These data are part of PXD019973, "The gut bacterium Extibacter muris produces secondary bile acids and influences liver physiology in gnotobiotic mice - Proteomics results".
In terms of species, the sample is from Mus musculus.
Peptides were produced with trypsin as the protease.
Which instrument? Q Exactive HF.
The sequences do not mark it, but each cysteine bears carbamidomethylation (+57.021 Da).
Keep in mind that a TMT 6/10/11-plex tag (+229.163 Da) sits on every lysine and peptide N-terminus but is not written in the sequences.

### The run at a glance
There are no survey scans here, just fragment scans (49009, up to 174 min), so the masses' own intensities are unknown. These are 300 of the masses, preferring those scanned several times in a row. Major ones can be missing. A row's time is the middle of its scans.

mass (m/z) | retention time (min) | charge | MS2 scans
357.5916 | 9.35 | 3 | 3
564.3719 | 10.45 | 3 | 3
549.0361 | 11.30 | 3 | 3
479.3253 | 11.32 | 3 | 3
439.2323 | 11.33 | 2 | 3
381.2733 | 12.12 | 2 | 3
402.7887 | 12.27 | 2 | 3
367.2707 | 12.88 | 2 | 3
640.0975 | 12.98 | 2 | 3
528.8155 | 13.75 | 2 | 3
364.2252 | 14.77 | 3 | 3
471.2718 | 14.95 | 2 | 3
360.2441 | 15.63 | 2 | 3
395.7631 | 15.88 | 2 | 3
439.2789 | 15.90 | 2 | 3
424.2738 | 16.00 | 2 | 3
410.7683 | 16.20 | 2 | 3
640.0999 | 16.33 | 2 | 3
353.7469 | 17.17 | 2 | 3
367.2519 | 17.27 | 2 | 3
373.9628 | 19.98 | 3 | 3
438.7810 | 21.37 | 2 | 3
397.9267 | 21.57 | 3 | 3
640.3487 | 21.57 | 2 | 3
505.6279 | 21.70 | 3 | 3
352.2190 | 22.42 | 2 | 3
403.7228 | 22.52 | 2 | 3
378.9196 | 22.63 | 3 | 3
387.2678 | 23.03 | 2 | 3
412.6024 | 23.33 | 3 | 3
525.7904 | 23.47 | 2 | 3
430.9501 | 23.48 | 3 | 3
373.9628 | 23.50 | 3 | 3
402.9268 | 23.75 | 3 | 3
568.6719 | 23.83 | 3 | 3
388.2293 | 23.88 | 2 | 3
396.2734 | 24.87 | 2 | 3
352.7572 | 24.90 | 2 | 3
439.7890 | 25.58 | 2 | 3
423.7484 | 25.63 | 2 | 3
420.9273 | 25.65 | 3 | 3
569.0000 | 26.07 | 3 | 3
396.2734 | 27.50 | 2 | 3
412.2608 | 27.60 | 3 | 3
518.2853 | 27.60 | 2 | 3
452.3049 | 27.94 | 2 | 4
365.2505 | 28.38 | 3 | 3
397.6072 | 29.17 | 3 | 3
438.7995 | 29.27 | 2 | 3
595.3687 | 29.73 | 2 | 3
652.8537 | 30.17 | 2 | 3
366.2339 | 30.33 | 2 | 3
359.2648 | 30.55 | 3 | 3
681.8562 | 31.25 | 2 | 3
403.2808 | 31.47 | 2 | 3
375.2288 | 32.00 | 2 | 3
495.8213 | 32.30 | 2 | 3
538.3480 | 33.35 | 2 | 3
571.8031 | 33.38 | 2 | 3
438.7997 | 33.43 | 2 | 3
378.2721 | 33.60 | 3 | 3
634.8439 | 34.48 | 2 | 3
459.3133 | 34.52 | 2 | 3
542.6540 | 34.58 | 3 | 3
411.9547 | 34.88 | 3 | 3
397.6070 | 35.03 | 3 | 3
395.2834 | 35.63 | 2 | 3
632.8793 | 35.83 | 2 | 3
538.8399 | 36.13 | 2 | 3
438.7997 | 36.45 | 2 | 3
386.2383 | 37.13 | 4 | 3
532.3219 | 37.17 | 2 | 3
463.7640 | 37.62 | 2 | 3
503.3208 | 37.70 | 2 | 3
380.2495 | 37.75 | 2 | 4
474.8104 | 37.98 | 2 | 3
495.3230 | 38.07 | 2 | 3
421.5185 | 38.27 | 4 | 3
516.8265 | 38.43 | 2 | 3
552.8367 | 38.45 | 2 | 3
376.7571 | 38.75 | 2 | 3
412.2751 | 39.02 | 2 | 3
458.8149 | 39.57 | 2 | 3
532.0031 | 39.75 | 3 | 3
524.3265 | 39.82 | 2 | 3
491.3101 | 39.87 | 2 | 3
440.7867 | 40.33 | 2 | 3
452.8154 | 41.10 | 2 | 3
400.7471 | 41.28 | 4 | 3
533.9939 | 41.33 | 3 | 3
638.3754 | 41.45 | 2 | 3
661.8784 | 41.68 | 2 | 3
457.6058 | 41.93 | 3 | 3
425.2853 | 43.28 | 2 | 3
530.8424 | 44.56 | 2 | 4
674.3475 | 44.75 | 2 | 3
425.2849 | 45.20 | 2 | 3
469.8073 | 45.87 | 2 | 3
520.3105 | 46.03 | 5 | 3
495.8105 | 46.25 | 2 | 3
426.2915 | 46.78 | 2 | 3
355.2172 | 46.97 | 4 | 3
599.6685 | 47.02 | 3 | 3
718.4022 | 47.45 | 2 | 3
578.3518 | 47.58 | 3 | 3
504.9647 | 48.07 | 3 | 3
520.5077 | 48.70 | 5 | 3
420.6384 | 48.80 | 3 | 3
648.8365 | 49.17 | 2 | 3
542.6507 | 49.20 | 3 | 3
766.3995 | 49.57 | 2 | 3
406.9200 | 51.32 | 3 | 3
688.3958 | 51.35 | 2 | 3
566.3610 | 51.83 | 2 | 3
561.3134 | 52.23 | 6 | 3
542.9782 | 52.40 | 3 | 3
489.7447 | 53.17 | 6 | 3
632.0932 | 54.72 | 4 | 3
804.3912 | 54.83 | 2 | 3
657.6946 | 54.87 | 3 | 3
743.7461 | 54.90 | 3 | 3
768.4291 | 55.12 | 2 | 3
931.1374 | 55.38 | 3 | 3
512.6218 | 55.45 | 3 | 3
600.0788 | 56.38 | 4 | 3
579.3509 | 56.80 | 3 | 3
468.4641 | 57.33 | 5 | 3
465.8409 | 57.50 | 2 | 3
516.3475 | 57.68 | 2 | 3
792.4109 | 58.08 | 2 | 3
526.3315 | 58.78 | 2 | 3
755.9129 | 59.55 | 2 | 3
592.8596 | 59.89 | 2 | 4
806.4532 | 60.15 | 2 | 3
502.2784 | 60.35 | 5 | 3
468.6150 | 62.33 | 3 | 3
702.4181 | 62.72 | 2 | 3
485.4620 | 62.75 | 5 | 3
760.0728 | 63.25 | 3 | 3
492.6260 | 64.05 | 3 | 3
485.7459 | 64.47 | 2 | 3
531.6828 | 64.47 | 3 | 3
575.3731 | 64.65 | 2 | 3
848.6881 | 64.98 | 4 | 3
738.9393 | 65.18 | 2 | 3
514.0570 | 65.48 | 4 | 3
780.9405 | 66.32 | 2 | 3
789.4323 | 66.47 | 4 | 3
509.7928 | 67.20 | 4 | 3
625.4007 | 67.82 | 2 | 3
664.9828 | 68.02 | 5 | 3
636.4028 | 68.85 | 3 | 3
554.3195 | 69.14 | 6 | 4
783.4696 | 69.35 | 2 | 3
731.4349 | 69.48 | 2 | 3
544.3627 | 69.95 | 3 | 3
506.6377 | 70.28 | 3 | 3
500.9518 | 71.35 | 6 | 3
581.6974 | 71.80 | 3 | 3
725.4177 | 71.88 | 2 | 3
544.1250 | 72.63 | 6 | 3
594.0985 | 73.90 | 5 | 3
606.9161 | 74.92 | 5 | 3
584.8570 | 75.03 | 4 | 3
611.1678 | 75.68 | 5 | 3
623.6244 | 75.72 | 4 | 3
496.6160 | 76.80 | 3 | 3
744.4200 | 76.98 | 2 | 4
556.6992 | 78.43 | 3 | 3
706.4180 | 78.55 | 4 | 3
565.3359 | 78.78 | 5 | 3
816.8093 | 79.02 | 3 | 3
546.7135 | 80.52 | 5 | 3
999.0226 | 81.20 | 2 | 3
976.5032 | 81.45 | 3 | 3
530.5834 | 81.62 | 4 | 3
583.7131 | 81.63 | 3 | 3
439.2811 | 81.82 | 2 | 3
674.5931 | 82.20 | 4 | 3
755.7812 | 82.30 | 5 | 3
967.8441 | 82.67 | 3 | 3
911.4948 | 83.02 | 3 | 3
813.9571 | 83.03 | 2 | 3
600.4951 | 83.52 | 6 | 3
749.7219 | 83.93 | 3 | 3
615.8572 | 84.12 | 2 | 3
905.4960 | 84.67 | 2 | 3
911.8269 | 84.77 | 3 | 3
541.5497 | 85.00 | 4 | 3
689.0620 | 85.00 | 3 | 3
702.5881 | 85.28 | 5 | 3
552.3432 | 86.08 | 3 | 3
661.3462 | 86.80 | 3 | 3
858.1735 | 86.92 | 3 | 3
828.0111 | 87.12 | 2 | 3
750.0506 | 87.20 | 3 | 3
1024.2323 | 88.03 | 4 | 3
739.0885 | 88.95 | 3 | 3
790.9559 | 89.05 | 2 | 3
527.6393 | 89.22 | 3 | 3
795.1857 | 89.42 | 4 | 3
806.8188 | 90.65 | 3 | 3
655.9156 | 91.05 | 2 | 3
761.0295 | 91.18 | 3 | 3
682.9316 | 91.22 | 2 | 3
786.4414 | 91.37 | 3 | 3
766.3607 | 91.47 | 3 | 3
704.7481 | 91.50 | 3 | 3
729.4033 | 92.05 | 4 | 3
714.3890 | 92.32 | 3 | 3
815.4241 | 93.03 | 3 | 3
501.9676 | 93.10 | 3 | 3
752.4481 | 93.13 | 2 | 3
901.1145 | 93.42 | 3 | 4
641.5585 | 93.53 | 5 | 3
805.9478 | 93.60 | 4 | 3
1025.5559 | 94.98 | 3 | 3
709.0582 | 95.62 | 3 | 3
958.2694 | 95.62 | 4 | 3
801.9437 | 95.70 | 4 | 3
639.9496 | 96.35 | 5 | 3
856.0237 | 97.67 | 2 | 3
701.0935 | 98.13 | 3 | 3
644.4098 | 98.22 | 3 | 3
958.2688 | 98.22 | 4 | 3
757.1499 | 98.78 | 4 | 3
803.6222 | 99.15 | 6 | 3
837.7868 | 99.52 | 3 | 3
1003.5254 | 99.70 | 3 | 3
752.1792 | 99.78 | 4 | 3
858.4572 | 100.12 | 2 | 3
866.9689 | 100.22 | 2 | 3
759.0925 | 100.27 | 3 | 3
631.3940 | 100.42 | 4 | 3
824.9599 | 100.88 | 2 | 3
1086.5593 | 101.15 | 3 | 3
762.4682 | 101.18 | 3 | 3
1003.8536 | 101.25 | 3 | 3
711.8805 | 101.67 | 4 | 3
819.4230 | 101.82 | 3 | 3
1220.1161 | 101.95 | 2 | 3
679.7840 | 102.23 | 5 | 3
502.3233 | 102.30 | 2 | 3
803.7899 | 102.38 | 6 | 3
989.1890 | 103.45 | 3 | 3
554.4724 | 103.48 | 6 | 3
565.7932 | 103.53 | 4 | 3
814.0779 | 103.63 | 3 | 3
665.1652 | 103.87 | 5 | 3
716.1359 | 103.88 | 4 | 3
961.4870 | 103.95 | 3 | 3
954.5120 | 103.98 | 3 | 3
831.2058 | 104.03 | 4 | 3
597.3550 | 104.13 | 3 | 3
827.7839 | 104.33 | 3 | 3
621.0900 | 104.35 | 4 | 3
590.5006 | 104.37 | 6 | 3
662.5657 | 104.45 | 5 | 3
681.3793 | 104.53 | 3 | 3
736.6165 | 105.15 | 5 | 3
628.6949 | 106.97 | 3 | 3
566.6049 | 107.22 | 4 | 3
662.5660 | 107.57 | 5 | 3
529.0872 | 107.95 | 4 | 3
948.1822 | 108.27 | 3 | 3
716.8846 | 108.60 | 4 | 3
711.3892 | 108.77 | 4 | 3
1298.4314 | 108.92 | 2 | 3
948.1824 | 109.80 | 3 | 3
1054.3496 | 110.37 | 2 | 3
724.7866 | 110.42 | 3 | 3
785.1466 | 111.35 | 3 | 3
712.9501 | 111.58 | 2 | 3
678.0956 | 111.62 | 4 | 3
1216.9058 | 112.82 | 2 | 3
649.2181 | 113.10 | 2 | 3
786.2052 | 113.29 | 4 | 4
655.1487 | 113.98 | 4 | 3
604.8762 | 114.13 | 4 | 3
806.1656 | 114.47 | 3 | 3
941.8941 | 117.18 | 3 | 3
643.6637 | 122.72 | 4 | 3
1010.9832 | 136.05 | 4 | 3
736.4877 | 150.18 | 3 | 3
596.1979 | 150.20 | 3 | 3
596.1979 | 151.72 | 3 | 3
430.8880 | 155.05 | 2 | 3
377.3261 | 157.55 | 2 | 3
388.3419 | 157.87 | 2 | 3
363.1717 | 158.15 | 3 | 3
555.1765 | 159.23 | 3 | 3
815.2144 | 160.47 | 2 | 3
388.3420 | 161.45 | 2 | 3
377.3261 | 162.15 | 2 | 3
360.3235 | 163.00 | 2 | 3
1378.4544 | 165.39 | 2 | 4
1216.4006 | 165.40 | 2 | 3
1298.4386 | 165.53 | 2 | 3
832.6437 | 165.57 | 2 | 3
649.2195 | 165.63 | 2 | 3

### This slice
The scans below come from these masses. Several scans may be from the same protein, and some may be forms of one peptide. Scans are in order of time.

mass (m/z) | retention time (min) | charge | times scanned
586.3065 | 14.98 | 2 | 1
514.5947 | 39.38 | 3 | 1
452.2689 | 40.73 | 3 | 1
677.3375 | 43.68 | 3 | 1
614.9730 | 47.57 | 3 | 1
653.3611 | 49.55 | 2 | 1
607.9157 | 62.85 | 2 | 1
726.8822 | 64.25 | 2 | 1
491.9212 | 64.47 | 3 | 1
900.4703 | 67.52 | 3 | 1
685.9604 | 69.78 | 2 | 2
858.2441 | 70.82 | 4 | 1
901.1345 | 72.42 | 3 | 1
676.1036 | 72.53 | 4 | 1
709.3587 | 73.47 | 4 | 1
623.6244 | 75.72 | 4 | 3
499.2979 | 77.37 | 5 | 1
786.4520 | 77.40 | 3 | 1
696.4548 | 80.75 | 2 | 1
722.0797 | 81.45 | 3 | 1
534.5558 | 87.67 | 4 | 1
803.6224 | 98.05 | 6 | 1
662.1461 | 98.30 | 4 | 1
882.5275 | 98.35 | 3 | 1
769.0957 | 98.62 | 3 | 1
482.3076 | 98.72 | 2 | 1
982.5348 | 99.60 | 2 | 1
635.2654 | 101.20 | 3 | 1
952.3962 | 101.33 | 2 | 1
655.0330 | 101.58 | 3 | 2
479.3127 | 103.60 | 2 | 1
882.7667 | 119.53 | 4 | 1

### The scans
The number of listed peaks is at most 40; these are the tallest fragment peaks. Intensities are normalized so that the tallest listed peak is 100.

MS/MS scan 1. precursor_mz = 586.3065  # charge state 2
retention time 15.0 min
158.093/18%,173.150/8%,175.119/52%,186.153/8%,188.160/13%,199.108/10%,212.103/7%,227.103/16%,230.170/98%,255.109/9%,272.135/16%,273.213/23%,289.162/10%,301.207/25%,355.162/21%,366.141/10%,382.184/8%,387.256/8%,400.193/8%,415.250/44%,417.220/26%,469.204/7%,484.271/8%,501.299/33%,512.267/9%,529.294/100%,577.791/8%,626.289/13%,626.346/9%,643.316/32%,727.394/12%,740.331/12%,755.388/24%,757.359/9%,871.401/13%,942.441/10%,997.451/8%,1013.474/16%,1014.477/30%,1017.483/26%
Annotation: 175.119 y1 +R, 289.162 y2 +N, 417.220 y3 +Q, 643.316 y5 +PE, 757.359 y6 +N, 871.401 y7 +N, 301.207 b1 +A, 415.250 b2 +N, 529.294 b3 +N, 626.346 b4 +P, 755.388 b5 +E, 158.093 y1-NH3, 272.135 y2-NH3, 400.193 y3-NH3, 626.289 y5-NH3, 740.331 y6-NH3, 512.267 b3-NH3, 273.213 a1, 387.256 a2, 501.299 a3, 727.394 a5, 577.791 precursor-NH3++, 199.108 PE-CO internal, 212.103 NP internal, 227.103 PE internal, 355.162 PEQ internal, 469.204 NPEQ internal, 230.170 cleaved tag
Assignment: ANNPEQNR (confidence 0.99)
Protein: Staphylococcal nuclease domain-containing protein 1 (Snd1, Q78PY7)

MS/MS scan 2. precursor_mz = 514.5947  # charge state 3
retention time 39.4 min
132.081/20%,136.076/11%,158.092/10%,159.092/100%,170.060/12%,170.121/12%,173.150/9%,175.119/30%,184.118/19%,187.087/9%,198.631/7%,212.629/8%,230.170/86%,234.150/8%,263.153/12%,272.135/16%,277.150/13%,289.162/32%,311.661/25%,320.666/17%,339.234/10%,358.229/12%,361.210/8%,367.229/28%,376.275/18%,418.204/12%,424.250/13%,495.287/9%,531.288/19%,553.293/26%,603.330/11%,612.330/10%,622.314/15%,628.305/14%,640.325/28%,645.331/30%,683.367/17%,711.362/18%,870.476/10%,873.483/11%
Annotation: 175.119 y1 +R, 289.162 y2 +N, 418.204 y3 +E, 531.288 y4 +L, 645.331 y5 +N, 367.229 b1 +H, 184.118 b1++, 424.250 b2 +G, 212.629 b2++, 553.293 b3 +E, 277.150 b3++, 640.325 b4 +S, 320.666 b4++, 711.362 b5 +A, 158.092 y1-NH3, 272.135 y2-NH3, 628.305 y5-NH3, 622.314 b4-H2O, 311.661 b4-H2O++, 339.234 a1, 612.330 a4, 683.367 a5, 159.092 immonium W, 230.170 cleaved tag
Assignment: HGESAWNLENR (confidence 0.99)
Protein: Phosphoglycerate mutase 1 (Pgam1, Q9DBJ1)

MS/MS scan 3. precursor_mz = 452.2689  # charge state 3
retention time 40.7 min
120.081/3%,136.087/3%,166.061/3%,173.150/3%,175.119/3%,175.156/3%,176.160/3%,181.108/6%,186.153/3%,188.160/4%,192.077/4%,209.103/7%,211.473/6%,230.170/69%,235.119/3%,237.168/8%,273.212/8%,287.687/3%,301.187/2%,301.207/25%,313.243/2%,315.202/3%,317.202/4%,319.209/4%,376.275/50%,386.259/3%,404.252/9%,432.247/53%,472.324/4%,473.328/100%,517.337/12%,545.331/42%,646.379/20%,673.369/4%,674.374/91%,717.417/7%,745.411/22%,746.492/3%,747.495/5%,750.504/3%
Annotation: 376.275 y1 +K, 473.328 y2 +P, 237.168 y2++, 301.207 b1 +A, 432.247 b2 +M, 545.331 b3 +L, 674.374 b4 +E, 745.411 b5 +A, 273.212 a1, 404.252 a2, 517.337 a3, 646.379 a4, 717.417 a5, 181.108 AH-CO internal, 209.103 AH internal, 235.119 HP internal, 230.170 cleaved tag
Assignment: AMLEAHPK (confidence 0.99)
Protein: L-gulonolactone oxidase (Gulo, P58710)

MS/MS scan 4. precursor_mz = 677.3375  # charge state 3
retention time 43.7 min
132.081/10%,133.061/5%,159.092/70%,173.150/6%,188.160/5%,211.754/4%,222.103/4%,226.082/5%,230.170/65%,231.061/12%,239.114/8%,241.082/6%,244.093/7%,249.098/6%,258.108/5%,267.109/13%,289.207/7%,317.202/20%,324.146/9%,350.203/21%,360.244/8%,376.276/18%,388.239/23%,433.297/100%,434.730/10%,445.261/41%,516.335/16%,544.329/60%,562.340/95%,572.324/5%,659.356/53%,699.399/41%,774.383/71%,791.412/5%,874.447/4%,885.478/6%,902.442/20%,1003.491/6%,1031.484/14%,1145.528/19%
Annotation: 376.276 y1 +K, 433.297 y2 +G, 562.340 y3 +E, 699.399 y4 +H, 350.203 y4++, 885.478 y5 +W, 317.202 b1 +S, 388.239 b2 +A, 445.261 b3 +G, 544.329 b4 +V, 659.356 b5 +D, 774.383 b6 +D, 902.442 b7 +Q, 1031.484 b8 +E, 1145.528 b9 +N, 434.730 y5-NH3++, 289.207 a1, 360.244 a2, 516.335 a4, 874.447 a7, 1003.491 a8, 231.061 DD internal, 239.114 HE-CO internal, 244.093 DQ internal, 249.098 HE-H2O internal, 258.108 QE internal, 267.109 HE internal, 324.146 WH internal, 159.092 immonium W, 230.170 cleaved tag
Assignment: SAGVDDQENWHEGK (confidence 0.99)
Protein: Cytosol aminopeptidase (Lap3, Q9CPY7)

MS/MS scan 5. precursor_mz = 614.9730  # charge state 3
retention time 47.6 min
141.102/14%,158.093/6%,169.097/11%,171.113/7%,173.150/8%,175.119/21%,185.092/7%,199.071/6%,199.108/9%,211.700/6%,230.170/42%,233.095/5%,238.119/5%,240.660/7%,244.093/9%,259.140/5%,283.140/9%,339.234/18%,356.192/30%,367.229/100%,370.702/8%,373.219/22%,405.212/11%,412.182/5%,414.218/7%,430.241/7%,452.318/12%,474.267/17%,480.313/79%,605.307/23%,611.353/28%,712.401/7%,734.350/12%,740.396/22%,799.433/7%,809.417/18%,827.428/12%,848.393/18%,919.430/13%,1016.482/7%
Annotation: 175.119 y1 +R, 373.219 y3 +PT, 474.267 y4 +T, 605.307 y5 +M, 734.350 y6 +E, 848.393 y7 +N, 919.430 y8 +A, 1016.482 y9 +P, 367.229 b1 +H, 480.313 b2 +L, 240.660 b2++, 611.353 b3 +M, 740.396 b4 +E, 370.702 b4++, 827.428 b5 +S, 414.218 b5++, 158.093 y1-NH3, 259.140 y2-NH3, 356.192 y3-NH3, 809.417 b5-H2O, 405.212 b5-H2O++, 339.234 a1, 452.318 a2, 712.401 a4, 799.433 a5, 141.102 PA-CO internal, 169.097 PA internal, 171.113 TP-CO internal, 185.092 SP internal, 199.108 TP internal, 233.095 MT internal, 244.093 NE internal, 283.140 PAN internal, 412.182 PANE internal, 230.170 cleaved tag
Assignment: HLMESPANEMTPTR (confidence 0.99)
Protein: Cytosol aminopeptidase (Lap3, Q9CPY7)

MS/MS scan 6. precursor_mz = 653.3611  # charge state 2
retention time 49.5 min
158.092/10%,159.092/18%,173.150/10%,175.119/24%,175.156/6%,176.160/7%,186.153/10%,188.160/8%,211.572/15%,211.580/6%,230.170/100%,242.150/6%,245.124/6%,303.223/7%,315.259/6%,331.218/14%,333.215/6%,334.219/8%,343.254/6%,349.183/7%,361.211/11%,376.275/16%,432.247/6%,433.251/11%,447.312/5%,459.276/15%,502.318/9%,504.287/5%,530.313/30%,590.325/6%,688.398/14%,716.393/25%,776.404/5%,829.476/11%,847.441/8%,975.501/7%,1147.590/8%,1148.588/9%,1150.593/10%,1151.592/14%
Annotation: 175.119 y1 +R, 349.183 y3 +SS, 590.325 y5 +LQ, 776.404 y6 +W, 847.441 y7 +A, 975.501 y8 +Q, 331.218 b1 +T, 459.276 b2 +Q, 530.313 b3 +A, 716.393 b4 +W, 829.476 b5 +L, 158.092 y1-NH3, 245.124 y2-NH3, 303.223 a1, 502.318 a3, 688.398 a4, 242.150 LQ internal, 159.092 immonium W, 230.170 cleaved tag
Assignment: TQAWLQSSR (confidence 0.99)
Protein: Apolipoprotein C-IV (Apoc4, Q61268)

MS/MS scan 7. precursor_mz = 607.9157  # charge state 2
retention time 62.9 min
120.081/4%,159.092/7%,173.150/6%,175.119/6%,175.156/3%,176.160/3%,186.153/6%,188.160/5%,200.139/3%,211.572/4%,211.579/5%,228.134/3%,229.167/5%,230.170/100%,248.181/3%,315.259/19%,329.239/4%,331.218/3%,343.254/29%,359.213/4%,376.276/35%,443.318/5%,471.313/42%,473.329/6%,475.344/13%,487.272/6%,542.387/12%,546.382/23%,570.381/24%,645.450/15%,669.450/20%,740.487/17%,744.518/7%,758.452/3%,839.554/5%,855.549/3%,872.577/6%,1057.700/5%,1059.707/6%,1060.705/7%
Annotation: 376.276 y1 +K, 475.344 y2 +V, 546.382 y3 +A, 645.450 y4 +V, 744.518 y5 +V, 872.577 y6 +Q, 343.254 b1 +L, 471.313 b2 +Q, 570.381 b3 +V, 669.450 b4 +V, 740.487 b5 +A, 839.554 b6 +V, 855.549 y6-NH3, 315.259 a1, 443.318 a2, 542.387 a3, 200.139 QV-CO internal, 228.134 QV internal, 230.170 cleaved tag
Assignment: LQVVAVK (confidence 0.99)
Protein: 60 kDa heat shock protein, mitochondrial (Hspd1, P63038)

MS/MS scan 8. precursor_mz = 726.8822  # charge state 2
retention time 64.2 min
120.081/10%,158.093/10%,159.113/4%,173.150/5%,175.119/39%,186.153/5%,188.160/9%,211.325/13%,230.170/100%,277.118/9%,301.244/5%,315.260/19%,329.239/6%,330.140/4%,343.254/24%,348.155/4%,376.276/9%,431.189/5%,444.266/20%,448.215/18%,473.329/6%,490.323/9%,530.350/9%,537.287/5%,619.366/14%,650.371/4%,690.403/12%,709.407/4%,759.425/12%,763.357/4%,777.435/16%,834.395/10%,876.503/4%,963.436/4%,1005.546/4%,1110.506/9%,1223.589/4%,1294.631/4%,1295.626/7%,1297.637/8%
Annotation: 175.119 y1 +R, 448.215 y4 +TGD, 763.357 y7 +SVE, 834.395 y8 +A, 963.436 y9 +E, 1110.506 y10 +F, 343.254 b1 +L, 490.323 b2 +F, 619.366 b3 +E, 690.403 b4 +A, 777.435 b5 +S, 876.503 b6 +V, 1005.546 b7 +E, 158.093 y1-NH3, 330.140 y3-NH3, 431.189 y4-NH3, 759.425 b5-H2O, 315.260 a1, 277.118 FE internal, 348.155 FEA internal, 120.081 immonium F, 230.170 cleaved tag
Assignment: LFEASVETGDR (confidence 0.99)
Protein: Cytosol aminopeptidase (Lap3, Q9CPY7)

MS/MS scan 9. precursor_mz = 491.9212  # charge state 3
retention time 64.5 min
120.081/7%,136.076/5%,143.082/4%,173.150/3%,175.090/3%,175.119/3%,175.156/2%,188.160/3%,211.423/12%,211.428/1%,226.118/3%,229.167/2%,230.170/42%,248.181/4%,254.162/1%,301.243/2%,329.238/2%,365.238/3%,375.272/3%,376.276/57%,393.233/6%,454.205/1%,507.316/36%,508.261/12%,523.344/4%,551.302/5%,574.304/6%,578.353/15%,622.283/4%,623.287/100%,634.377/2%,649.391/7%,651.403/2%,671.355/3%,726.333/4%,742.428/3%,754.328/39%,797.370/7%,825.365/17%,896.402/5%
Annotation: 376.276 y1 +K, 507.316 y2 +M, 254.162 y2++, 578.353 y3 +A, 649.391 y4 +A, 393.233 b1 +Y, 508.261 b2 +D, 623.287 b3 +D, 754.328 b4 +M, 825.365 b5 +A, 896.402 b6 +A, 365.238 a1, 726.333 a4, 797.370 a5, 143.082 AA internal, 136.076 immonium Y, 230.170 cleaved tag
Assignment: YDDMAAAMK (confidence 0.99)
Protein: 14-3-3 protein gamma (Ywhag, P61982) (or a close relative)

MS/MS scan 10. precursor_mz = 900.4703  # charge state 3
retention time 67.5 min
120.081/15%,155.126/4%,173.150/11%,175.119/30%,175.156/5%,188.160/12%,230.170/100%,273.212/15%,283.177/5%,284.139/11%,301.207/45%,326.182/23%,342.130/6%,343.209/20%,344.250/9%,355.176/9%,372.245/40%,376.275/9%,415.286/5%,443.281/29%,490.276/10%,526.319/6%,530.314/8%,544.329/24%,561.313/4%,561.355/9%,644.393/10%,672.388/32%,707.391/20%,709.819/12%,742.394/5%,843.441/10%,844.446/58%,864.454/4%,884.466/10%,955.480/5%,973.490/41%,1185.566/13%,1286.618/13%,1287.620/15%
Annotation: 175.119 y1 +R, 343.209 y3 +PA, 490.276 y4 +F, 561.313 y5 +A, 844.446 y7 +PW, 973.490 y8 +E, 1185.566 y10 +PD, 1286.618 y11 +T, 301.207 b1 +A, 372.245 b2 +A, 443.281 b3 +A, 544.329 b4 +T, 672.388 b5 +Q, 884.466 b7 +PD, 707.391 b10++ +GKD, 326.182 y3-NH3, 955.480 y8-H2O, 526.319 b4-H2O, 273.212 a1, 344.250 a2, 415.286 a3, 644.393 a5, 284.139 PW internal, 342.130 PDE internal, 355.176 PWA internal, 530.314 DGK internal, 742.394 PDGKD internal, 843.441 PDGKDT internal, 120.081 immonium F, 230.170 cleaved tag, 1287.620 y11 isotope
Assignment: AAATQPDGKDTPDEPWAFPAR (confidence 0.99)
Protein: Staphylococcal nuclease domain-containing protein 1 (Snd1, Q78PY7)

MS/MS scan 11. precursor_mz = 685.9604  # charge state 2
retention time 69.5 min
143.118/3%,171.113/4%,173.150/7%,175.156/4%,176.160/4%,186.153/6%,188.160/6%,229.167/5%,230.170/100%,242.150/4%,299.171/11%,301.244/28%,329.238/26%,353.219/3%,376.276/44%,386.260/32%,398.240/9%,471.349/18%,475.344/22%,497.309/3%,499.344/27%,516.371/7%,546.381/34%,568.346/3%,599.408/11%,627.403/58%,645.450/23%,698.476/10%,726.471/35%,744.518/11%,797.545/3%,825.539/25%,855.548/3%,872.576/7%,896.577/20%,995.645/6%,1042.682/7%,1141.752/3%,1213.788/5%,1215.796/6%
Against scan 7, this peptide measures about 156.09 Da heavier. The peaks in common include scan 7's y1, y2, y3, y4, y5 and y6. Shifted by that mass: scan 7's b1 to 499.344 (b3 here), b2 to 627.403 (b4 here), b3 to 726.471 (b5 here), b4 to 825.539 (b6 here), b5 to 896.577 (b7 here).
Annotation: 376.276 y1 +K, 475.344 y2 +V, 546.381 y3 +A, 645.450 y4 +V, 744.518 y5 +V, 872.576 y6 +Q, 1042.682 y8 +GL, 329.238 b1 +V, 386.260 b2 +G, 499.344 b3 +L, 627.403 b4 +Q, 726.471 b5 +V, 825.539 b6 +V, 896.577 b7 +A, 995.645 b8 +V, 855.548 y6-NH3, 301.244 a1, 471.349 a3, 599.408 a4, 698.476 a5, 797.545 a6, 143.118 GL-CO internal, 171.113 GL internal, 242.150 LQ internal, 299.171 GLQ internal, 398.240 GLQV internal, 230.170 cleaved tag
Assignment: VGLQVVAVK (confidence 0.99)
Protein: 60 kDa heat shock protein, mitochondrial (Hspd1, P63038)

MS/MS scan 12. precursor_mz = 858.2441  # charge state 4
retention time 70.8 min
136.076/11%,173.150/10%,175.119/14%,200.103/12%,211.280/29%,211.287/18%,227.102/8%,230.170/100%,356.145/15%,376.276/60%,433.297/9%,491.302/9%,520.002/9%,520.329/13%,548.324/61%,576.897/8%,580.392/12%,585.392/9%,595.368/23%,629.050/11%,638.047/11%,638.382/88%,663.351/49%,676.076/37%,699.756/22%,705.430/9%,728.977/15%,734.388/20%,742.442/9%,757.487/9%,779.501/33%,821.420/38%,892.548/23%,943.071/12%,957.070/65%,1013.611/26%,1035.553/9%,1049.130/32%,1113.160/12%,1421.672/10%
Annotation: 376.276 y1 +K, 491.302 y2 +D, 548.324 y3 +G, 663.351 y4 +N[Deamidated], 734.388 y5 +A, 821.420 y6 +S, 1035.553 y8 +TI, 580.392 b4++, 728.977 b7++ +PVT, 779.501 b8++ +T, 520.002 b8+++, 892.548 b10++ +PE, 595.368 b10+++, 957.070 b11++ +E, 638.382 b11+++, 1013.611 b12++ +I, 676.076 b12+++, 1049.130 b13++ +A, 699.756 b13+++, 1113.160 b14++ +Q, 742.442 b14+++, 200.103 AQ internal, 227.102 PE internal, 356.145 PEE internal, 230.170 cleaved tag
Assignment: KQSKPVTTPEEIAQVATISAN[Deamidated]GDK (confidence 0.99)
Protein: 60 kDa heat shock protein, mitochondrial (Hspd1, P63038)

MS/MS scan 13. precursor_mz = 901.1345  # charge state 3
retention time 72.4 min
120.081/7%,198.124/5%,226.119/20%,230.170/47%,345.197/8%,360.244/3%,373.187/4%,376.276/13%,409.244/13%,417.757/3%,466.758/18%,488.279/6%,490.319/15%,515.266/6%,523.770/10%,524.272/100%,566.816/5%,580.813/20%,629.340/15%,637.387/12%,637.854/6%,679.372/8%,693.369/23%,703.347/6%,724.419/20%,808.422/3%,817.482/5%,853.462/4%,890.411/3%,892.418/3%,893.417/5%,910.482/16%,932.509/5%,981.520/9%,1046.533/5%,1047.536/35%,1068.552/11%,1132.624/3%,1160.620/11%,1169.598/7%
Annotation: 376.276 y1 +K, 490.319 y2 +N, 637.387 y3 +F, 724.419 y4 +S, 853.462 y5 +E, 910.482 y6 +G, 981.520 y7 +A, 1068.552 y8 +S, 1169.598 y9 +T, 345.197 b1 +D, 817.482 b3 +KD, 409.244 b3++, 932.509 b4 +D, 466.758 b4++, 1047.536 b5 +D, 524.272 b5++, 1160.620 b6 +L, 580.813 b6++, 629.340 b7++ +P, 693.369 b8++ +Q, 515.266 b5-H2O++, 808.422 b10-H2O++, 1132.624 a6, 198.124 PQ-CO internal, 226.119 PQ internal, 373.187 PQF internal, 703.347 KDDD internal, 120.081 immonium F, 230.170 cleaved tag
Assignment: DKDDDLPQFTSAGESFNK (confidence 0.99)
Protein: Cytosol aminopeptidase (Lap3, Q9CPY7)

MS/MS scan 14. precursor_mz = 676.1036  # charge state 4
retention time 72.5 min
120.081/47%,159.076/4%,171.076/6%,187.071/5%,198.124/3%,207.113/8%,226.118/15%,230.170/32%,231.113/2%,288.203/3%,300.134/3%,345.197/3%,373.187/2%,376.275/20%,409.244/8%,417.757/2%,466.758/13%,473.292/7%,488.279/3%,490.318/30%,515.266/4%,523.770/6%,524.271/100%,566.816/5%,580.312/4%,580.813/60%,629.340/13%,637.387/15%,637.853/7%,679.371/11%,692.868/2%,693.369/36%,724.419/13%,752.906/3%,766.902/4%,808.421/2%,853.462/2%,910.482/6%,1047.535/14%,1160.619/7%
The same neutral mass as scan 13, in a different charge state and at about the same time. Recurring here: scan 13's b7++, b8++, y1, y2, y3, y4, y5 and y6.
Annotation: 376.275 y1 +K, 490.318 y2 +N, 637.387 y3 +F, 724.419 y4 +S, 853.462 y5 +E, 910.482 y6 +G, 345.197 b1 +D, 409.244 b3++ +KD, 466.758 b4++ +D, 1047.535 b5 +D, 524.271 b5++, 1160.619 b6 +L, 580.813 b6++, 629.340 b7++ +P, 693.369 b8++ +Q, 766.902 b9++ +F, 473.292 y2-NH3, 515.266 b5-H2O++, 808.421 b10-H2O++, 159.076 SA internal, 187.071 GE internal, 198.124 PQ-CO internal, 226.118 PQ internal, 373.187 PQF internal, 120.081 immonium F, 230.170 cleaved tag
Assignment: DKDDDLPQFTSAGESFNK (confidence 0.99)
Protein: Cytosol aminopeptidase (Lap3, Q9CPY7)

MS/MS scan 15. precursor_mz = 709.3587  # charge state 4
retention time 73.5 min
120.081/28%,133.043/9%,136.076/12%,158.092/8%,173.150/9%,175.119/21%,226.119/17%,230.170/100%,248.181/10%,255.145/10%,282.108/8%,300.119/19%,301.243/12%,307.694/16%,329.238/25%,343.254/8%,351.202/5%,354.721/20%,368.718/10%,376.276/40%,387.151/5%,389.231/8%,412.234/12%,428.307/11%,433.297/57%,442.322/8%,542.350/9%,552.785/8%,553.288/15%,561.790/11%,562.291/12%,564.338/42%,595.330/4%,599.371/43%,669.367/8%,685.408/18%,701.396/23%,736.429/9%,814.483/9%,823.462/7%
Annotation: 376.276 y1 +K, 433.297 y2 +G, 564.338 y3 +M, 701.396 y4 +H, 351.202 y4++, 814.483 y5 +I, 329.238 b1 +V, 428.307 b2 +V, 542.350 b4 +GG, 599.371 b5 +G, 736.429 b6 +H, 368.718 b6++, 823.462 b7 +S, 412.234 b7++, 561.790 b10++ +PSD, 552.785 b10-H2O++, 301.243 a1, 282.108 PSD-H2O internal, 300.119 PSD internal, 387.151 SPSD internal, 120.081 immonium F, 133.043 immonium C(cam), 230.170 cleaved tag, 553.288 b10-H2O++ isotope, 562.291 b10++ isotope
Assignment: VVGGGHSPSDIACTDGFMIHMGK at M+3 (confidence 0.99)
Protein: L-gulonolactone oxidase (Gulo, P58710)

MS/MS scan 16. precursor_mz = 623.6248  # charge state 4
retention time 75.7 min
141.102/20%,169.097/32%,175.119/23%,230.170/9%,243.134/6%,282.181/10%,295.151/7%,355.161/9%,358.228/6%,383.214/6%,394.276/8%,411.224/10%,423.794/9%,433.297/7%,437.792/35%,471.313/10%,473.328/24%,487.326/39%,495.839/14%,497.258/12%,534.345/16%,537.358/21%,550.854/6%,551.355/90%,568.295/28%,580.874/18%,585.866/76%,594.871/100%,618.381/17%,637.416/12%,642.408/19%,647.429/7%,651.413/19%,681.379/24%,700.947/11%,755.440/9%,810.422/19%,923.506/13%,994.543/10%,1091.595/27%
Annotation: 175.119 y1 +R, 383.214 y3 +AH, 497.258 y4 +N, 568.295 y5 +A, 681.379 y6 +I, 810.422 y7 +E, 923.506 y8 +L, 994.543 y9 +A, 1091.595 y10 +P, 394.276 b3++ +KIS, 437.792 b4++ +S, 487.326 b5++ +V, 551.355 b6++ +Q, 594.871 b7++ +S, 651.413 b8++ +I, 700.947 b9++ +V, 295.151 y2-NH3, 585.866 b7-H2O++, 642.408 b8-H2O++, 141.102 PA-CO internal, 169.097 PA internal, 243.134 LE internal, 282.181 PAL internal, 411.224 PALE internal, 230.170 cleaved tag
Assignment: KISSVQSIVPALEIANAHR (confidence 0.99)
Protein: 60 kDa heat shock protein, mitochondrial (Hspd1, P63038)

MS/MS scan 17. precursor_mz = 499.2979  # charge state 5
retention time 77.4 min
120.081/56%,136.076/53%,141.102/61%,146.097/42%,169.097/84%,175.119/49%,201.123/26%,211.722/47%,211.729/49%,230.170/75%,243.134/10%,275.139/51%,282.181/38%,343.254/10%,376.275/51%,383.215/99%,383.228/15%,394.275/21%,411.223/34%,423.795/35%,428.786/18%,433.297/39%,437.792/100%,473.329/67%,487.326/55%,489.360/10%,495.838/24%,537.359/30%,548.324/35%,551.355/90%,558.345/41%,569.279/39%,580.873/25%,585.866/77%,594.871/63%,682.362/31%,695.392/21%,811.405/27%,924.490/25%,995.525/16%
Compared with scan 16, this peptide measures about 0.98 Da heavier. Shared peaks include that scan's b3++, b4++, b5++, b6++, b7++, y1 and y3. Shifted by that mass: scan 16's y5 to 569.279, y6 to 682.362, y7 to 811.405, y8 to 924.490, y9 to 995.525.
Annotation: 175.119 y1 +R, 383.215 y3 +AH, 569.279 y5 +AN[Deamidated], 682.362 y6 +I, 811.405 y7 +E, 924.490 y8 +L, 995.525 y9 +A, 394.275 b3++ +KIS, 437.792 b4++ +S, 487.326 b5++ +V, 551.355 b6++ +Q, 594.871 b7++ +S, 428.786 b4-H2O++, 585.866 b7-H2O++, 141.102 PA-CO internal, 169.097 PA internal, 201.123 IS internal, 243.134 LE internal, 282.181 PAL internal, 411.223 PALE internal, 230.170 cleaved tag
Assignment: KISSVQSIVPALEIAN[Deamidated]AHR (confidence 0.98)
Protein: 60 kDa heat shock protein, mitochondrial (Hspd1, P63038)

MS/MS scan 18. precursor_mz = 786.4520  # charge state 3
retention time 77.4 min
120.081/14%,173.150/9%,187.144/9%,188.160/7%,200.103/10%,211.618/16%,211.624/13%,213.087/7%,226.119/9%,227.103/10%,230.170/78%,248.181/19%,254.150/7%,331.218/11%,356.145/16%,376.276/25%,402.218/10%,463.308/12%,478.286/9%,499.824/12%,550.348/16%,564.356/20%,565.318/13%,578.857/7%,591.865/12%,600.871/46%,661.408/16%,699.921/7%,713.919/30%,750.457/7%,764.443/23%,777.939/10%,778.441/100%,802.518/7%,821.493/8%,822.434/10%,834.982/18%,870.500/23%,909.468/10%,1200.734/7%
Annotation: 802.518 b3 +QSK, 499.824 b5++ +PV, 550.348 b6++ +T, 1200.734 b7 +T, 600.871 b7++, 713.919 b9++ +PE, 778.441 b10++ +E, 834.982 b11++ +I, 870.500 b12++ +A, 591.865 b7-H2O++, 356.145 PEE internal, 230.170 cleaved tag
Assignment: QSKPVTTPEEIAQVATIS (confidence 0.90)
Protein: 60 kDa heat shock protein, mitochondrial (Hspd1, P63038)

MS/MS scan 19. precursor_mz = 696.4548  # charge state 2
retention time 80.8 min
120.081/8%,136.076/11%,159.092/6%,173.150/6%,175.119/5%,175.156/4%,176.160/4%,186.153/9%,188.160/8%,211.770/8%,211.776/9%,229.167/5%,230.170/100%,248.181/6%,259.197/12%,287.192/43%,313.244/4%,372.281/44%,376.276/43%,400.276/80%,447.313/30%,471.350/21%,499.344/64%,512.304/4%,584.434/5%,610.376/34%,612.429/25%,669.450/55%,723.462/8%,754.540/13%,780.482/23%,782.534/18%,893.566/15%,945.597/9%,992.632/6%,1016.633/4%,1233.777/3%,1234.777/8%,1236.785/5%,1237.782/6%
Annotation: 376.276 y1 +K, 447.313 y2 +A, 610.376 y3 +Y, 723.462 y4 +I, 780.482 y5 +G, 893.566 y6 +L, 992.632 y7 +V, 287.192 b1 +G, 400.276 b2 +L, 499.344 b3 +V, 612.429 b4 +L, 669.450 b5 +G, 782.534 b6 +I, 945.597 b7 +Y, 1016.633 b8 +A, 259.197 a1, 372.281 a2, 471.350 a3, 584.434 a4, 754.540 a6, 136.076 immonium Y, 230.170 cleaved tag
Assignment: GLVLGIYAK (confidence 0.99)
Protein: Cytosol aminopeptidase (Lap3, Q9CPY7)

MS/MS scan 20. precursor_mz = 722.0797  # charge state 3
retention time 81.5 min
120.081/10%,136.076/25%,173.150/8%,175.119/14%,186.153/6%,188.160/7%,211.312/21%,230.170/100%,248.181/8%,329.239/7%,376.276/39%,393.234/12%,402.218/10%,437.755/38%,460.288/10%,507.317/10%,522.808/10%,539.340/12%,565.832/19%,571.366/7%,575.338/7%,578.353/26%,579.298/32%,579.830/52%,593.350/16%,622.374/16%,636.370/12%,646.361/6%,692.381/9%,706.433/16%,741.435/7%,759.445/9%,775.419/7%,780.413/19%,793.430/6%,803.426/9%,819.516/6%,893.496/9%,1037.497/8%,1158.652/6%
Annotation: 376.276 y1 +K, 507.317 y2 +M, 578.353 y3 +A, 780.413 y5 +SD, 893.496 y6 +I, 402.218 b2 +GD, 437.755 b4++ +KD, 522.808 b6++ +IG, 1158.652 b7 +N, 579.830 b7++, 636.370 b8++ +I, 230.170 cleaved tag
Assignment: GDKDIGNIISDAMK (confidence 0.99)
Protein: 60 kDa heat shock protein, mitochondrial (Hspd1, P63038)

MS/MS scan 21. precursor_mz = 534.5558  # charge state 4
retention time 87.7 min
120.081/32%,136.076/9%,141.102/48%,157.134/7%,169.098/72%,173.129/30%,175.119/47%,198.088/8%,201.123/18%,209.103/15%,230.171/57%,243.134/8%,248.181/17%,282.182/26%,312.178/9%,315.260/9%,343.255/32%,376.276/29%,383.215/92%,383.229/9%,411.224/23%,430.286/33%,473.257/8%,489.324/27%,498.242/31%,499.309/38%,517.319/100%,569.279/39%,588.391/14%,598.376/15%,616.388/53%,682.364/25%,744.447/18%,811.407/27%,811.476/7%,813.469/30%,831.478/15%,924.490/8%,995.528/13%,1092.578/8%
Compared with scan 17, the neutral mass is about 357.26 Da lighter. Recurring here: scan 17's y1, y3, y5, y6, y7, y8 and y9.
Annotation: 175.119 y1 +R, 312.178 y2 +H, 383.215 y3 +A, 498.242 y4 +N[Deamidated], 569.279 y5 +A, 682.364 y6 +I, 811.407 y7 +E, 924.490 y8 +L, 995.528 y9 +A, 1092.578 y10 +P, 343.255 b1 +I, 430.286 b2 +S, 517.319 b3 +S, 616.388 b4 +V, 744.447 b5 +Q, 831.478 b6 +S, 499.309 b3-H2O, 598.376 b4-H2O, 813.469 b6-H2O, 315.260 a1, 489.324 a3, 588.391 a4, 141.102 PA-CO internal, 169.098 PA internal, 173.129 SI-CO internal, 201.123 SI internal, 209.103 AH internal, 243.134 LE internal, 282.182 PAL internal, 411.224 PALE internal, 230.171 cleaved tag
Assignment: ISSVQSIVPALEIAN[Deamidated]AHR (confidence 0.99)
Protein: 60 kDa heat shock protein, mitochondrial (Hspd1, P63038)

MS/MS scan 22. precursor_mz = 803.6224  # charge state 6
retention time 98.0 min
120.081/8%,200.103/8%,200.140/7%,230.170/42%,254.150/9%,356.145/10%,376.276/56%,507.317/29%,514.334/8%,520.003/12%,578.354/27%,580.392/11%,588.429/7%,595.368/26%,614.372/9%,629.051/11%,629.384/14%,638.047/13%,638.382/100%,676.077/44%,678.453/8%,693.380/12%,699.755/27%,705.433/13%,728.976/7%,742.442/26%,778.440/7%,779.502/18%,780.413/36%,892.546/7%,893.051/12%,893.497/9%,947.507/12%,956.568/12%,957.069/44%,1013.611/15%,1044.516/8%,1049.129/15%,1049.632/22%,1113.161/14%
Against scan 12, this peptide measures about 1386.74 Da heavier. The peaks in common include scan 12's b11+++, b12++, b12+++, b13++, b13+++, b14++, b14+++ and y1.
Annotation: 376.276 y1 +K, 507.317 y2 +M, 578.354 y3 +A, 693.380 y4 +D, 780.413 y5 +S, 893.497 y6 +I, 580.392 b4++, 678.453 b6++ +PV, 728.976 b7++ +T, 779.502 b8++ +T, 520.003 b8+++, 892.546 b10++ +PE, 595.368 b10+++, 957.069 b11++ +E, 638.382 b11+++, 1013.611 b12++ +I, 676.077 b12+++, 1049.129 b13++ +A, 699.755 b13+++, 1113.161 b14++ +Q, 742.442 b14+++, 200.103 AQ internal, 356.145 PEE internal, 230.170 cleaved tag, 893.051 b10++ isotope, 1049.632 b13++ isotope
Assignment: KQSKPVTTPEEIAQVATISAN[Deamidated]GDKDIGNIISDAMK (confidence 0.70) or KQSKPVTTPEEIAQVATISANGDKDIGN[Deamidated]IISDAMK (confidence 0.10)
Positional isomers that this scan does not fully resolve.
Protein: 60 kDa heat shock protein, mitochondrial (Hspd1, P63038), if the peptide is right

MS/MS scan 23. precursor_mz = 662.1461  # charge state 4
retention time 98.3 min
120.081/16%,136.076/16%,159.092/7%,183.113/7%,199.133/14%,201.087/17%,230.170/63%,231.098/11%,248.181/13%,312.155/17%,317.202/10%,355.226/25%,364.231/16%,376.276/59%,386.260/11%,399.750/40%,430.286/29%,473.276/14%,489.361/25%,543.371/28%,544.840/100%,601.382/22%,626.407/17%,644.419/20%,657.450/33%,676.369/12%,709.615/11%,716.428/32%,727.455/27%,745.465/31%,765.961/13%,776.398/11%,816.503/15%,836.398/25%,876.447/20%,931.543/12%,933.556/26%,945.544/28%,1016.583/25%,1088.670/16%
Annotation: 376.276 y1 +K, 1088.670 y5, 544.840 y5++, 601.382 y6++ +I, 716.428 y8++ +TE, 765.961 y9++ +V, 317.202 b1 +S, 430.286 b2 +L, 543.371 b3 +L, 644.419 b4 +T, 745.465 b5 +T, 816.503 b6 +A, 945.544 b7 +E, 1016.583 b8 +A, 626.407 b4-H2O, 727.455 b5-H2O, 201.087 AE internal, 231.098 TE internal, 230.170 cleaved tag
Assignment: SLLTTAEAVVTEIPKEEK (confidence 0.99)
Protein: 60 kDa heat shock protein, mitochondrial (Hspd1, P63038)

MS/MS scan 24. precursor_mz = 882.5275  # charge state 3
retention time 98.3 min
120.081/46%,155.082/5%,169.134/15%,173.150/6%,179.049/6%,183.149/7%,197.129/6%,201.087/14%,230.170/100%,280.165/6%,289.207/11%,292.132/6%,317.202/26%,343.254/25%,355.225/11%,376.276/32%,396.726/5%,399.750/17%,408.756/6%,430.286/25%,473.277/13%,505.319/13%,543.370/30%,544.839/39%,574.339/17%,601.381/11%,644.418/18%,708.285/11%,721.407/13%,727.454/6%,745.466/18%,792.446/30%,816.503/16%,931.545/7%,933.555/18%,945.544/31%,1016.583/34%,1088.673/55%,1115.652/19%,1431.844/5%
Same neutral mass as scan 23, in a different charge state and at about the same time. The peaks in common include that scan's b5, b6, b7, b8, y1, y5, y5++ and y6++.
Annotation: 376.276 y1 +K, 505.319 y2 +E, 1088.673 y5 +PKE, 544.839 y5++, 601.381 y6++ +I, 1431.844 y8 +TE, 317.202 b1 +S, 430.286 b2 +L, 543.370 b3 +L, 644.418 b4 +T, 745.466 b5 +T, 816.503 b6 +A, 945.544 b7 +E, 1016.583 b8 +A, 1115.652 b9 +V, 727.454 b5-H2O, 289.207 a1, 201.087 AE internal, 230.170 cleaved tag
Assignment: SLLTTAEAVVTEIPKEEK (confidence 0.99)
Protein: 60 kDa heat shock protein, mitochondrial (Hspd1, P63038)

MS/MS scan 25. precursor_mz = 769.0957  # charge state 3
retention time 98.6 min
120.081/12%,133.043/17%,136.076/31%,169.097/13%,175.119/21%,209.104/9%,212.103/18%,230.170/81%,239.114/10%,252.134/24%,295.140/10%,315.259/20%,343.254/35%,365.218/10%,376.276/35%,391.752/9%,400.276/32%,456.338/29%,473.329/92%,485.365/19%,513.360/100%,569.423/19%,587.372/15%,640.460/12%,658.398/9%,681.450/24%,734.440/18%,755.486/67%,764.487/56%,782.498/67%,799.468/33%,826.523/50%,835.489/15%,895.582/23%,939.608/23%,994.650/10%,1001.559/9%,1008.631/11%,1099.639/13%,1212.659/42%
Annotation: 376.276 y1 +K, 473.329 y2 +P, 587.372 y3 +N, 734.440 y4 +F, 835.489 y5 +T, 343.254 b1 +L, 456.338 b2 +I, 569.423 b3 +L, 640.460 b4 +A, 755.486 b5 +D, 826.523 b6 +A, 939.608 b7 +L, 1099.639 b8 +C, 315.259 a1, 209.104 AH internal, 212.103 NP internal, 239.114 HT internal, 120.081 immonium F, 133.043 immonium C(cam), 136.076 immonium Y, 230.170 cleaved tag
Assignment: LILADALCYAHTFNPK (confidence 0.99)
Protein: Cytosol aminopeptidase (Lap3, Q9CPY7)

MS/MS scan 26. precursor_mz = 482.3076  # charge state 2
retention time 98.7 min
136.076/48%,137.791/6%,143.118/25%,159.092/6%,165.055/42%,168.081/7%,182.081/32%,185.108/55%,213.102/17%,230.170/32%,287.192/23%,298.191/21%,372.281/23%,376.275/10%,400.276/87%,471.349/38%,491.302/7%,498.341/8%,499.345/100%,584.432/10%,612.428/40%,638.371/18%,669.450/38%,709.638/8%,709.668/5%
Compared with scan 19, this peptide measures about 428.29 Da lighter. Recurring here: scan 19's b1, b2, b3, b4 and b5. Moved by the same mass: scan 19's y3 to 182.081 (y1 here).
Annotation: 182.081 y1 +Y, 287.192 b1 +G, 400.276 b2 +L, 499.345 b3 +V, 612.428 b4 +L, 669.450 b5 +G, 372.281 a2, 471.349 a3, 584.432 a4, 136.076 immonium Y, 230.170 cleaved tag
Assignment: GLVLGIY (confidence 0.99)
Protein: Cytosol aminopeptidase (Lap3, Q9CPY7)

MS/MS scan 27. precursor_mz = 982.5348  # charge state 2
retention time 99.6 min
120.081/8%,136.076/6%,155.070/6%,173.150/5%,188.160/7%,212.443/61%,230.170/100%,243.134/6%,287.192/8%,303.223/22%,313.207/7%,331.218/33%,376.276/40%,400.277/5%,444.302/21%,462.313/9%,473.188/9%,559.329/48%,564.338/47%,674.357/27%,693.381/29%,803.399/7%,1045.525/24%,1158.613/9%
Annotation: 376.276 y1 +K, 564.338 y3 +GM, 693.381 y4 +E, 331.218 b1 +T, 444.302 b2 +L, 559.329 b3 +N[Deamidated], 674.357 b4 +D, 803.399 b5 +E, 1045.525 b7 +LE, 1158.613 b8 +I, 303.223 a1, 243.134 EL internal, 473.188 LN[Deamidated]DE internal, 230.170 cleaved tag
Assignment: TLN[Deamidated]DELEIIEGMK (confidence 0.99)
Protein: 60 kDa heat shock protein, mitochondrial (Hspd1, P63038)

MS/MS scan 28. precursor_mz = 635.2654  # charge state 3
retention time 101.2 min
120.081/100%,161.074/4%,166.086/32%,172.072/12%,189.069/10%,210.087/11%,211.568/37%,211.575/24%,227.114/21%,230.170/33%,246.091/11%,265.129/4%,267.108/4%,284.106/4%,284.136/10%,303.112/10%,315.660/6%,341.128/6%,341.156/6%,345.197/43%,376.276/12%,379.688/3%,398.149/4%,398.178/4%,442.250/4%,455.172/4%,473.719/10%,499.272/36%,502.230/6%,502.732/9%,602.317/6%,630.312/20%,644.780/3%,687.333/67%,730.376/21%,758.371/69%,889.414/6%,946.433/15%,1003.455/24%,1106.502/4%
Annotation: 166.086 y1 +F, 345.197 b1 +D, 442.250 b2 +P, 499.272 b3 +G, 630.312 b4 +M, 687.333 b5 +G, 758.371 b6 +A, 889.414 b7 +M, 946.433 b8 +G, 1003.455 b9 +G, 602.317 a4, 730.376 a6, 161.074 GM-CO internal, 172.072 GGG internal, 189.069 GM internal, 246.091 GMG internal, 303.112 GGMG internal, 120.081 immonium F, 230.170 cleaved tag
Assignment: DPGMGAMGGMGGGMGGGMF (confidence 0.99)
Protein: 60 kDa heat shock protein, mitochondrial (Hspd1, P63038)

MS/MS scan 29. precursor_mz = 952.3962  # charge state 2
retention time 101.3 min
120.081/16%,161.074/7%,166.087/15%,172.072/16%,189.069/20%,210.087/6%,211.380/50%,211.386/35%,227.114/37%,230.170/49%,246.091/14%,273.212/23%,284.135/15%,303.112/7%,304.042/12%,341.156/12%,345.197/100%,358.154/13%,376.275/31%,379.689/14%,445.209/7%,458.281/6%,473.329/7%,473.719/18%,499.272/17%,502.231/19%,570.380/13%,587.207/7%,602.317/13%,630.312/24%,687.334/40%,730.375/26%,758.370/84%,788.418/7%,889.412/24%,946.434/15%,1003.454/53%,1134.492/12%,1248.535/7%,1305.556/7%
The same neutral mass as scan 28, in a different charge state and at about the same time. The peaks in common include scan 28's b3, b4, b5, b6, b7, b8, b9 and y1.
Annotation: 166.087 y1 +F, 345.197 b1 +D, 499.272 b3 +PG, 630.312 b4 +M, 687.334 b5 +G, 758.370 b6 +A, 889.412 b7 +M, 946.434 b8 +G, 1003.454 b9 +G, 1134.492 b10 +M, 1248.535 b12 +GG, 1305.556 b13 +G, 602.317 a4, 730.375 a6, 161.074 GM-CO internal, 172.072 GGG internal, 189.069 GM internal, 246.091 GMG internal, 303.112 GGMG internal, 120.081 immonium F, 230.170 cleaved tag
Assignment: DPGMGAMGGMGGGMGGGMF (confidence 0.99)
Protein: 60 kDa heat shock protein, mitochondrial (Hspd1, P63038)

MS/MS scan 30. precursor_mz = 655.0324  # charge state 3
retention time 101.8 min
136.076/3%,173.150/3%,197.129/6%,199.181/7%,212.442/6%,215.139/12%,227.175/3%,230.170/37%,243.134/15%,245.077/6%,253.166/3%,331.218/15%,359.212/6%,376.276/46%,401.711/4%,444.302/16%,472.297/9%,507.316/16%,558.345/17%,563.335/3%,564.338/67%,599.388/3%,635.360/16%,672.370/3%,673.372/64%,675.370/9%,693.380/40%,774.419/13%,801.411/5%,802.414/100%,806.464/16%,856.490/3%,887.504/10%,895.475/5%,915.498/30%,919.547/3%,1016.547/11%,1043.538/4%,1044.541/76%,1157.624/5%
Relative to scan 27, this peptide measures about 0.98 Da lighter. Recurring here: scan 27's b1, b2, y1, y3 and y4. Shifted by that mass: scan 27's b3 to 558.345, b4 to 673.372, b5 to 802.414, b7 to 1044.541, b8 to 1157.624.
Annotation: 376.276 y1 +K, 507.316 y2 +M, 564.338 y3 +G, 693.380 y4 +E, 806.464 y5 +I, 919.547 y6 +I, 331.218 b1 +T, 444.302 b2 +L, 558.345 b3 +N, 673.372 b4 +D, 802.414 b5 +E, 915.498 b6 +L, 1044.541 b7 +E, 1157.624 b8 +I, 675.370 y4-H2O, 774.419 a5, 887.504 a6, 1016.547 a7, 199.181 II-CO internal, 215.139 EL-CO internal, 227.175 II internal, 243.134 EL internal, 245.077 DE internal, 230.170 cleaved tag
Assignment: TLNDELEIIEGMK (confidence 0.99)
Protein: 60 kDa heat shock protein, mitochondrial (Hspd1, P63038)

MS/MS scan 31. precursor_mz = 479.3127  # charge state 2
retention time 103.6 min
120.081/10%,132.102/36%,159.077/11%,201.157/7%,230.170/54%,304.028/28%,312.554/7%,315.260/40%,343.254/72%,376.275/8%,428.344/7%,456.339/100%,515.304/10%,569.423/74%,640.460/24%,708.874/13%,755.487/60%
Against scan 25, this peptide measures about 1347.65 Da lighter. Shared peaks include that scan's b1, b2, b3, b4 and b5.
Annotation: 132.102 y1 +L, 343.254 b1 +L, 456.339 b2 +I, 569.423 b3 +L, 640.460 b4 +A, 755.487 b5 +D, 315.260 a1, 428.344 a2, 230.170 cleaved tag
Assignment: LILADAL (confidence 0.99)
Protein: Cytosol aminopeptidase (Lap3, Q9CPY7) (or a close relative)

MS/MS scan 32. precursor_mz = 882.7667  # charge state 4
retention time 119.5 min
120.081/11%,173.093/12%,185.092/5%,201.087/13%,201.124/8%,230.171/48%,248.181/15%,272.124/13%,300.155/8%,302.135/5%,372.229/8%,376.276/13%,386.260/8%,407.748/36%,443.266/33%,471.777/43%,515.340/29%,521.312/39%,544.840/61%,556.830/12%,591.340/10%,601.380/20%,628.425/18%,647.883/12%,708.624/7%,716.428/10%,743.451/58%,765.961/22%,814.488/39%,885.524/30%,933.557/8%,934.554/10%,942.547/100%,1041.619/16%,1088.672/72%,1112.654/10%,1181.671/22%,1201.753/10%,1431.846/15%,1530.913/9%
Relative to scan 24, this peptide measures about 882.48 Da heavier. The peaks in common include scan 24's y1, y5, y5++, y6++ and y8.
Annotation: 376.276 y1 +K, 1088.672 y5, 544.840 y5++, 1201.753 y6 +I, 601.380 y6++, 1431.846 y8 +TE, 716.428 y8++, 1530.913 y9 +V, 765.961 y9++, 515.340 b3 +TAL, 628.425 b4 +L, 743.451 b5 +D, 814.488 b6 +A, 885.524 b7 +A, 942.547 b8 +G, 1041.619 b9 +V, 1112.654 b10 +A, 1181.671 b11-H2O, 173.093 TA internal, 201.087 AE internal, 201.124 SL internal, 272.124 AEA internal, 300.155 LDA internal, 302.135 TAE internal, 230.171 cleaved tag
Assignment: TALLDAAGVASLLTTAEAVVTEIPKEEK (confidence 0.90)
Protein: 60 kDa heat shock protein, mitochondrial (Hspd1, P63038)

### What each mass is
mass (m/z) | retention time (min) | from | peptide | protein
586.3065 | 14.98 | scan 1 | ANNPEQNR | Snd1
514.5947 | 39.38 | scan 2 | HGESAWNLENR | Pgam1
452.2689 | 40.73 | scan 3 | AMLEAHPK | Gulo
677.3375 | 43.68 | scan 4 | SAGVDDQENWHEGK | Lap3
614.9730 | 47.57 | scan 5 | HLMESPANEMTPTR | Lap3
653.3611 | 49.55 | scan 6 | TQAWLQSSR | Apoc4
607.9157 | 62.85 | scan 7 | LQVVAVK | Hspd1
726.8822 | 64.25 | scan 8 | LFEASVETGDR | Lap3
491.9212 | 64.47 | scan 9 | YDDMAAAMK | Ywhag (or a close relative)
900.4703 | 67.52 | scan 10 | AAATQPDGKDTPDEPWAFPAR | Snd1
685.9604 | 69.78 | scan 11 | VGLQVVAVK | Hspd1
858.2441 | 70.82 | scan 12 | KQSKPVTTPEEIAQVATISAN[Deamidated]GDK | Hspd1
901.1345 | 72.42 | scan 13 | DKDDDLPQFTSAGESFNK | Lap3
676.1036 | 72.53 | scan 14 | DKDDDLPQFTSAGESFNK | Lap3
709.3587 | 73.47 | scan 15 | VVGGGHSPSDIACTDGFMIHMGK at M+3 | Gulo
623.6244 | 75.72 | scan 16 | KISSVQSIVPALEIANAHR | Hspd1
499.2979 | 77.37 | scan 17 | KISSVQSIVPALEIAN[Deamidated]AHR | Hspd1
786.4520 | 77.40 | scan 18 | QSKPVTTPEEIAQVATIS | Hspd1
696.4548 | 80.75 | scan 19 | GLVLGIYAK | Lap3
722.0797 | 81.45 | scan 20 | GDKDIGNIISDAMK | Hspd1
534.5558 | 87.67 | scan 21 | ISSVQSIVPALEIAN[Deamidated]AHR | Hspd1
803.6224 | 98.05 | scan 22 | KQSKPVTTPEEIAQVATISAN[Deamidated]GDKDIGNIISDAMK (uncertain) | Hspd1, if the peptide is right
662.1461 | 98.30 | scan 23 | SLLTTAEAVVTEIPKEEK | Hspd1
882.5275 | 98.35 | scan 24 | SLLTTAEAVVTEIPKEEK | Hspd1
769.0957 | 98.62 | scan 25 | LILADALCYAHTFNPK | Lap3
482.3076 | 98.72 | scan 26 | GLVLGIY | Lap3
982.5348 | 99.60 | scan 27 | TLN[Deamidated]DELEIIEGMK | Hspd1
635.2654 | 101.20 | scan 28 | DPGMGAMGGMGGGMGGGMF | Hspd1
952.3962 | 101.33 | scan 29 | DPGMGAMGGMGGGMGGGMF | Hspd1
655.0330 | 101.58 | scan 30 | TLNDELEIIEGMK | Hspd1
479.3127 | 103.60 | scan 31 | LILADAL | Lap3 (or a close relative)
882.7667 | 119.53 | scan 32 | TALLDAAGVASLLTTAEAVVTEIPKEEK | Hspd1

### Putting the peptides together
- Scans 1 and 10: 2 peptides of Staphylococcal nuclease domain-containing protein 1 (Snd1, Q78PY7). These scans cover residues 63-83 and 141-148 of its 910 residues.
- Scans 3 and 15: 2 peptides of L-gulonolactone oxidase (Gulo, P58710). These scans cover residues 49-71 and 325-332 of its 440 residues.
- Scans 4, 5, 8, 13, 14, 19, 25, 26 and 31: 8 peptides of Cytosol aminopeptidase (Lap3, Q9CPY7). These scans cover residues 35-61, 105-118, 201-214, 369-384 and 418-428 of its 519 residues. 1 of the peptides could also come from a close relative.
- Scans 7, 11, 12, 16, 17, 18, 20, 21, 23, 24, 27, 28, 29, 30 and 32: 11 peptides of 60 kDa heat shock protein, mitochondrial (Hspd1, P63038). These scans cover residues 157-191, 206-218, 250-268, 293-301 and 527-573 of its 573 residues. Scan 22 may belong here too.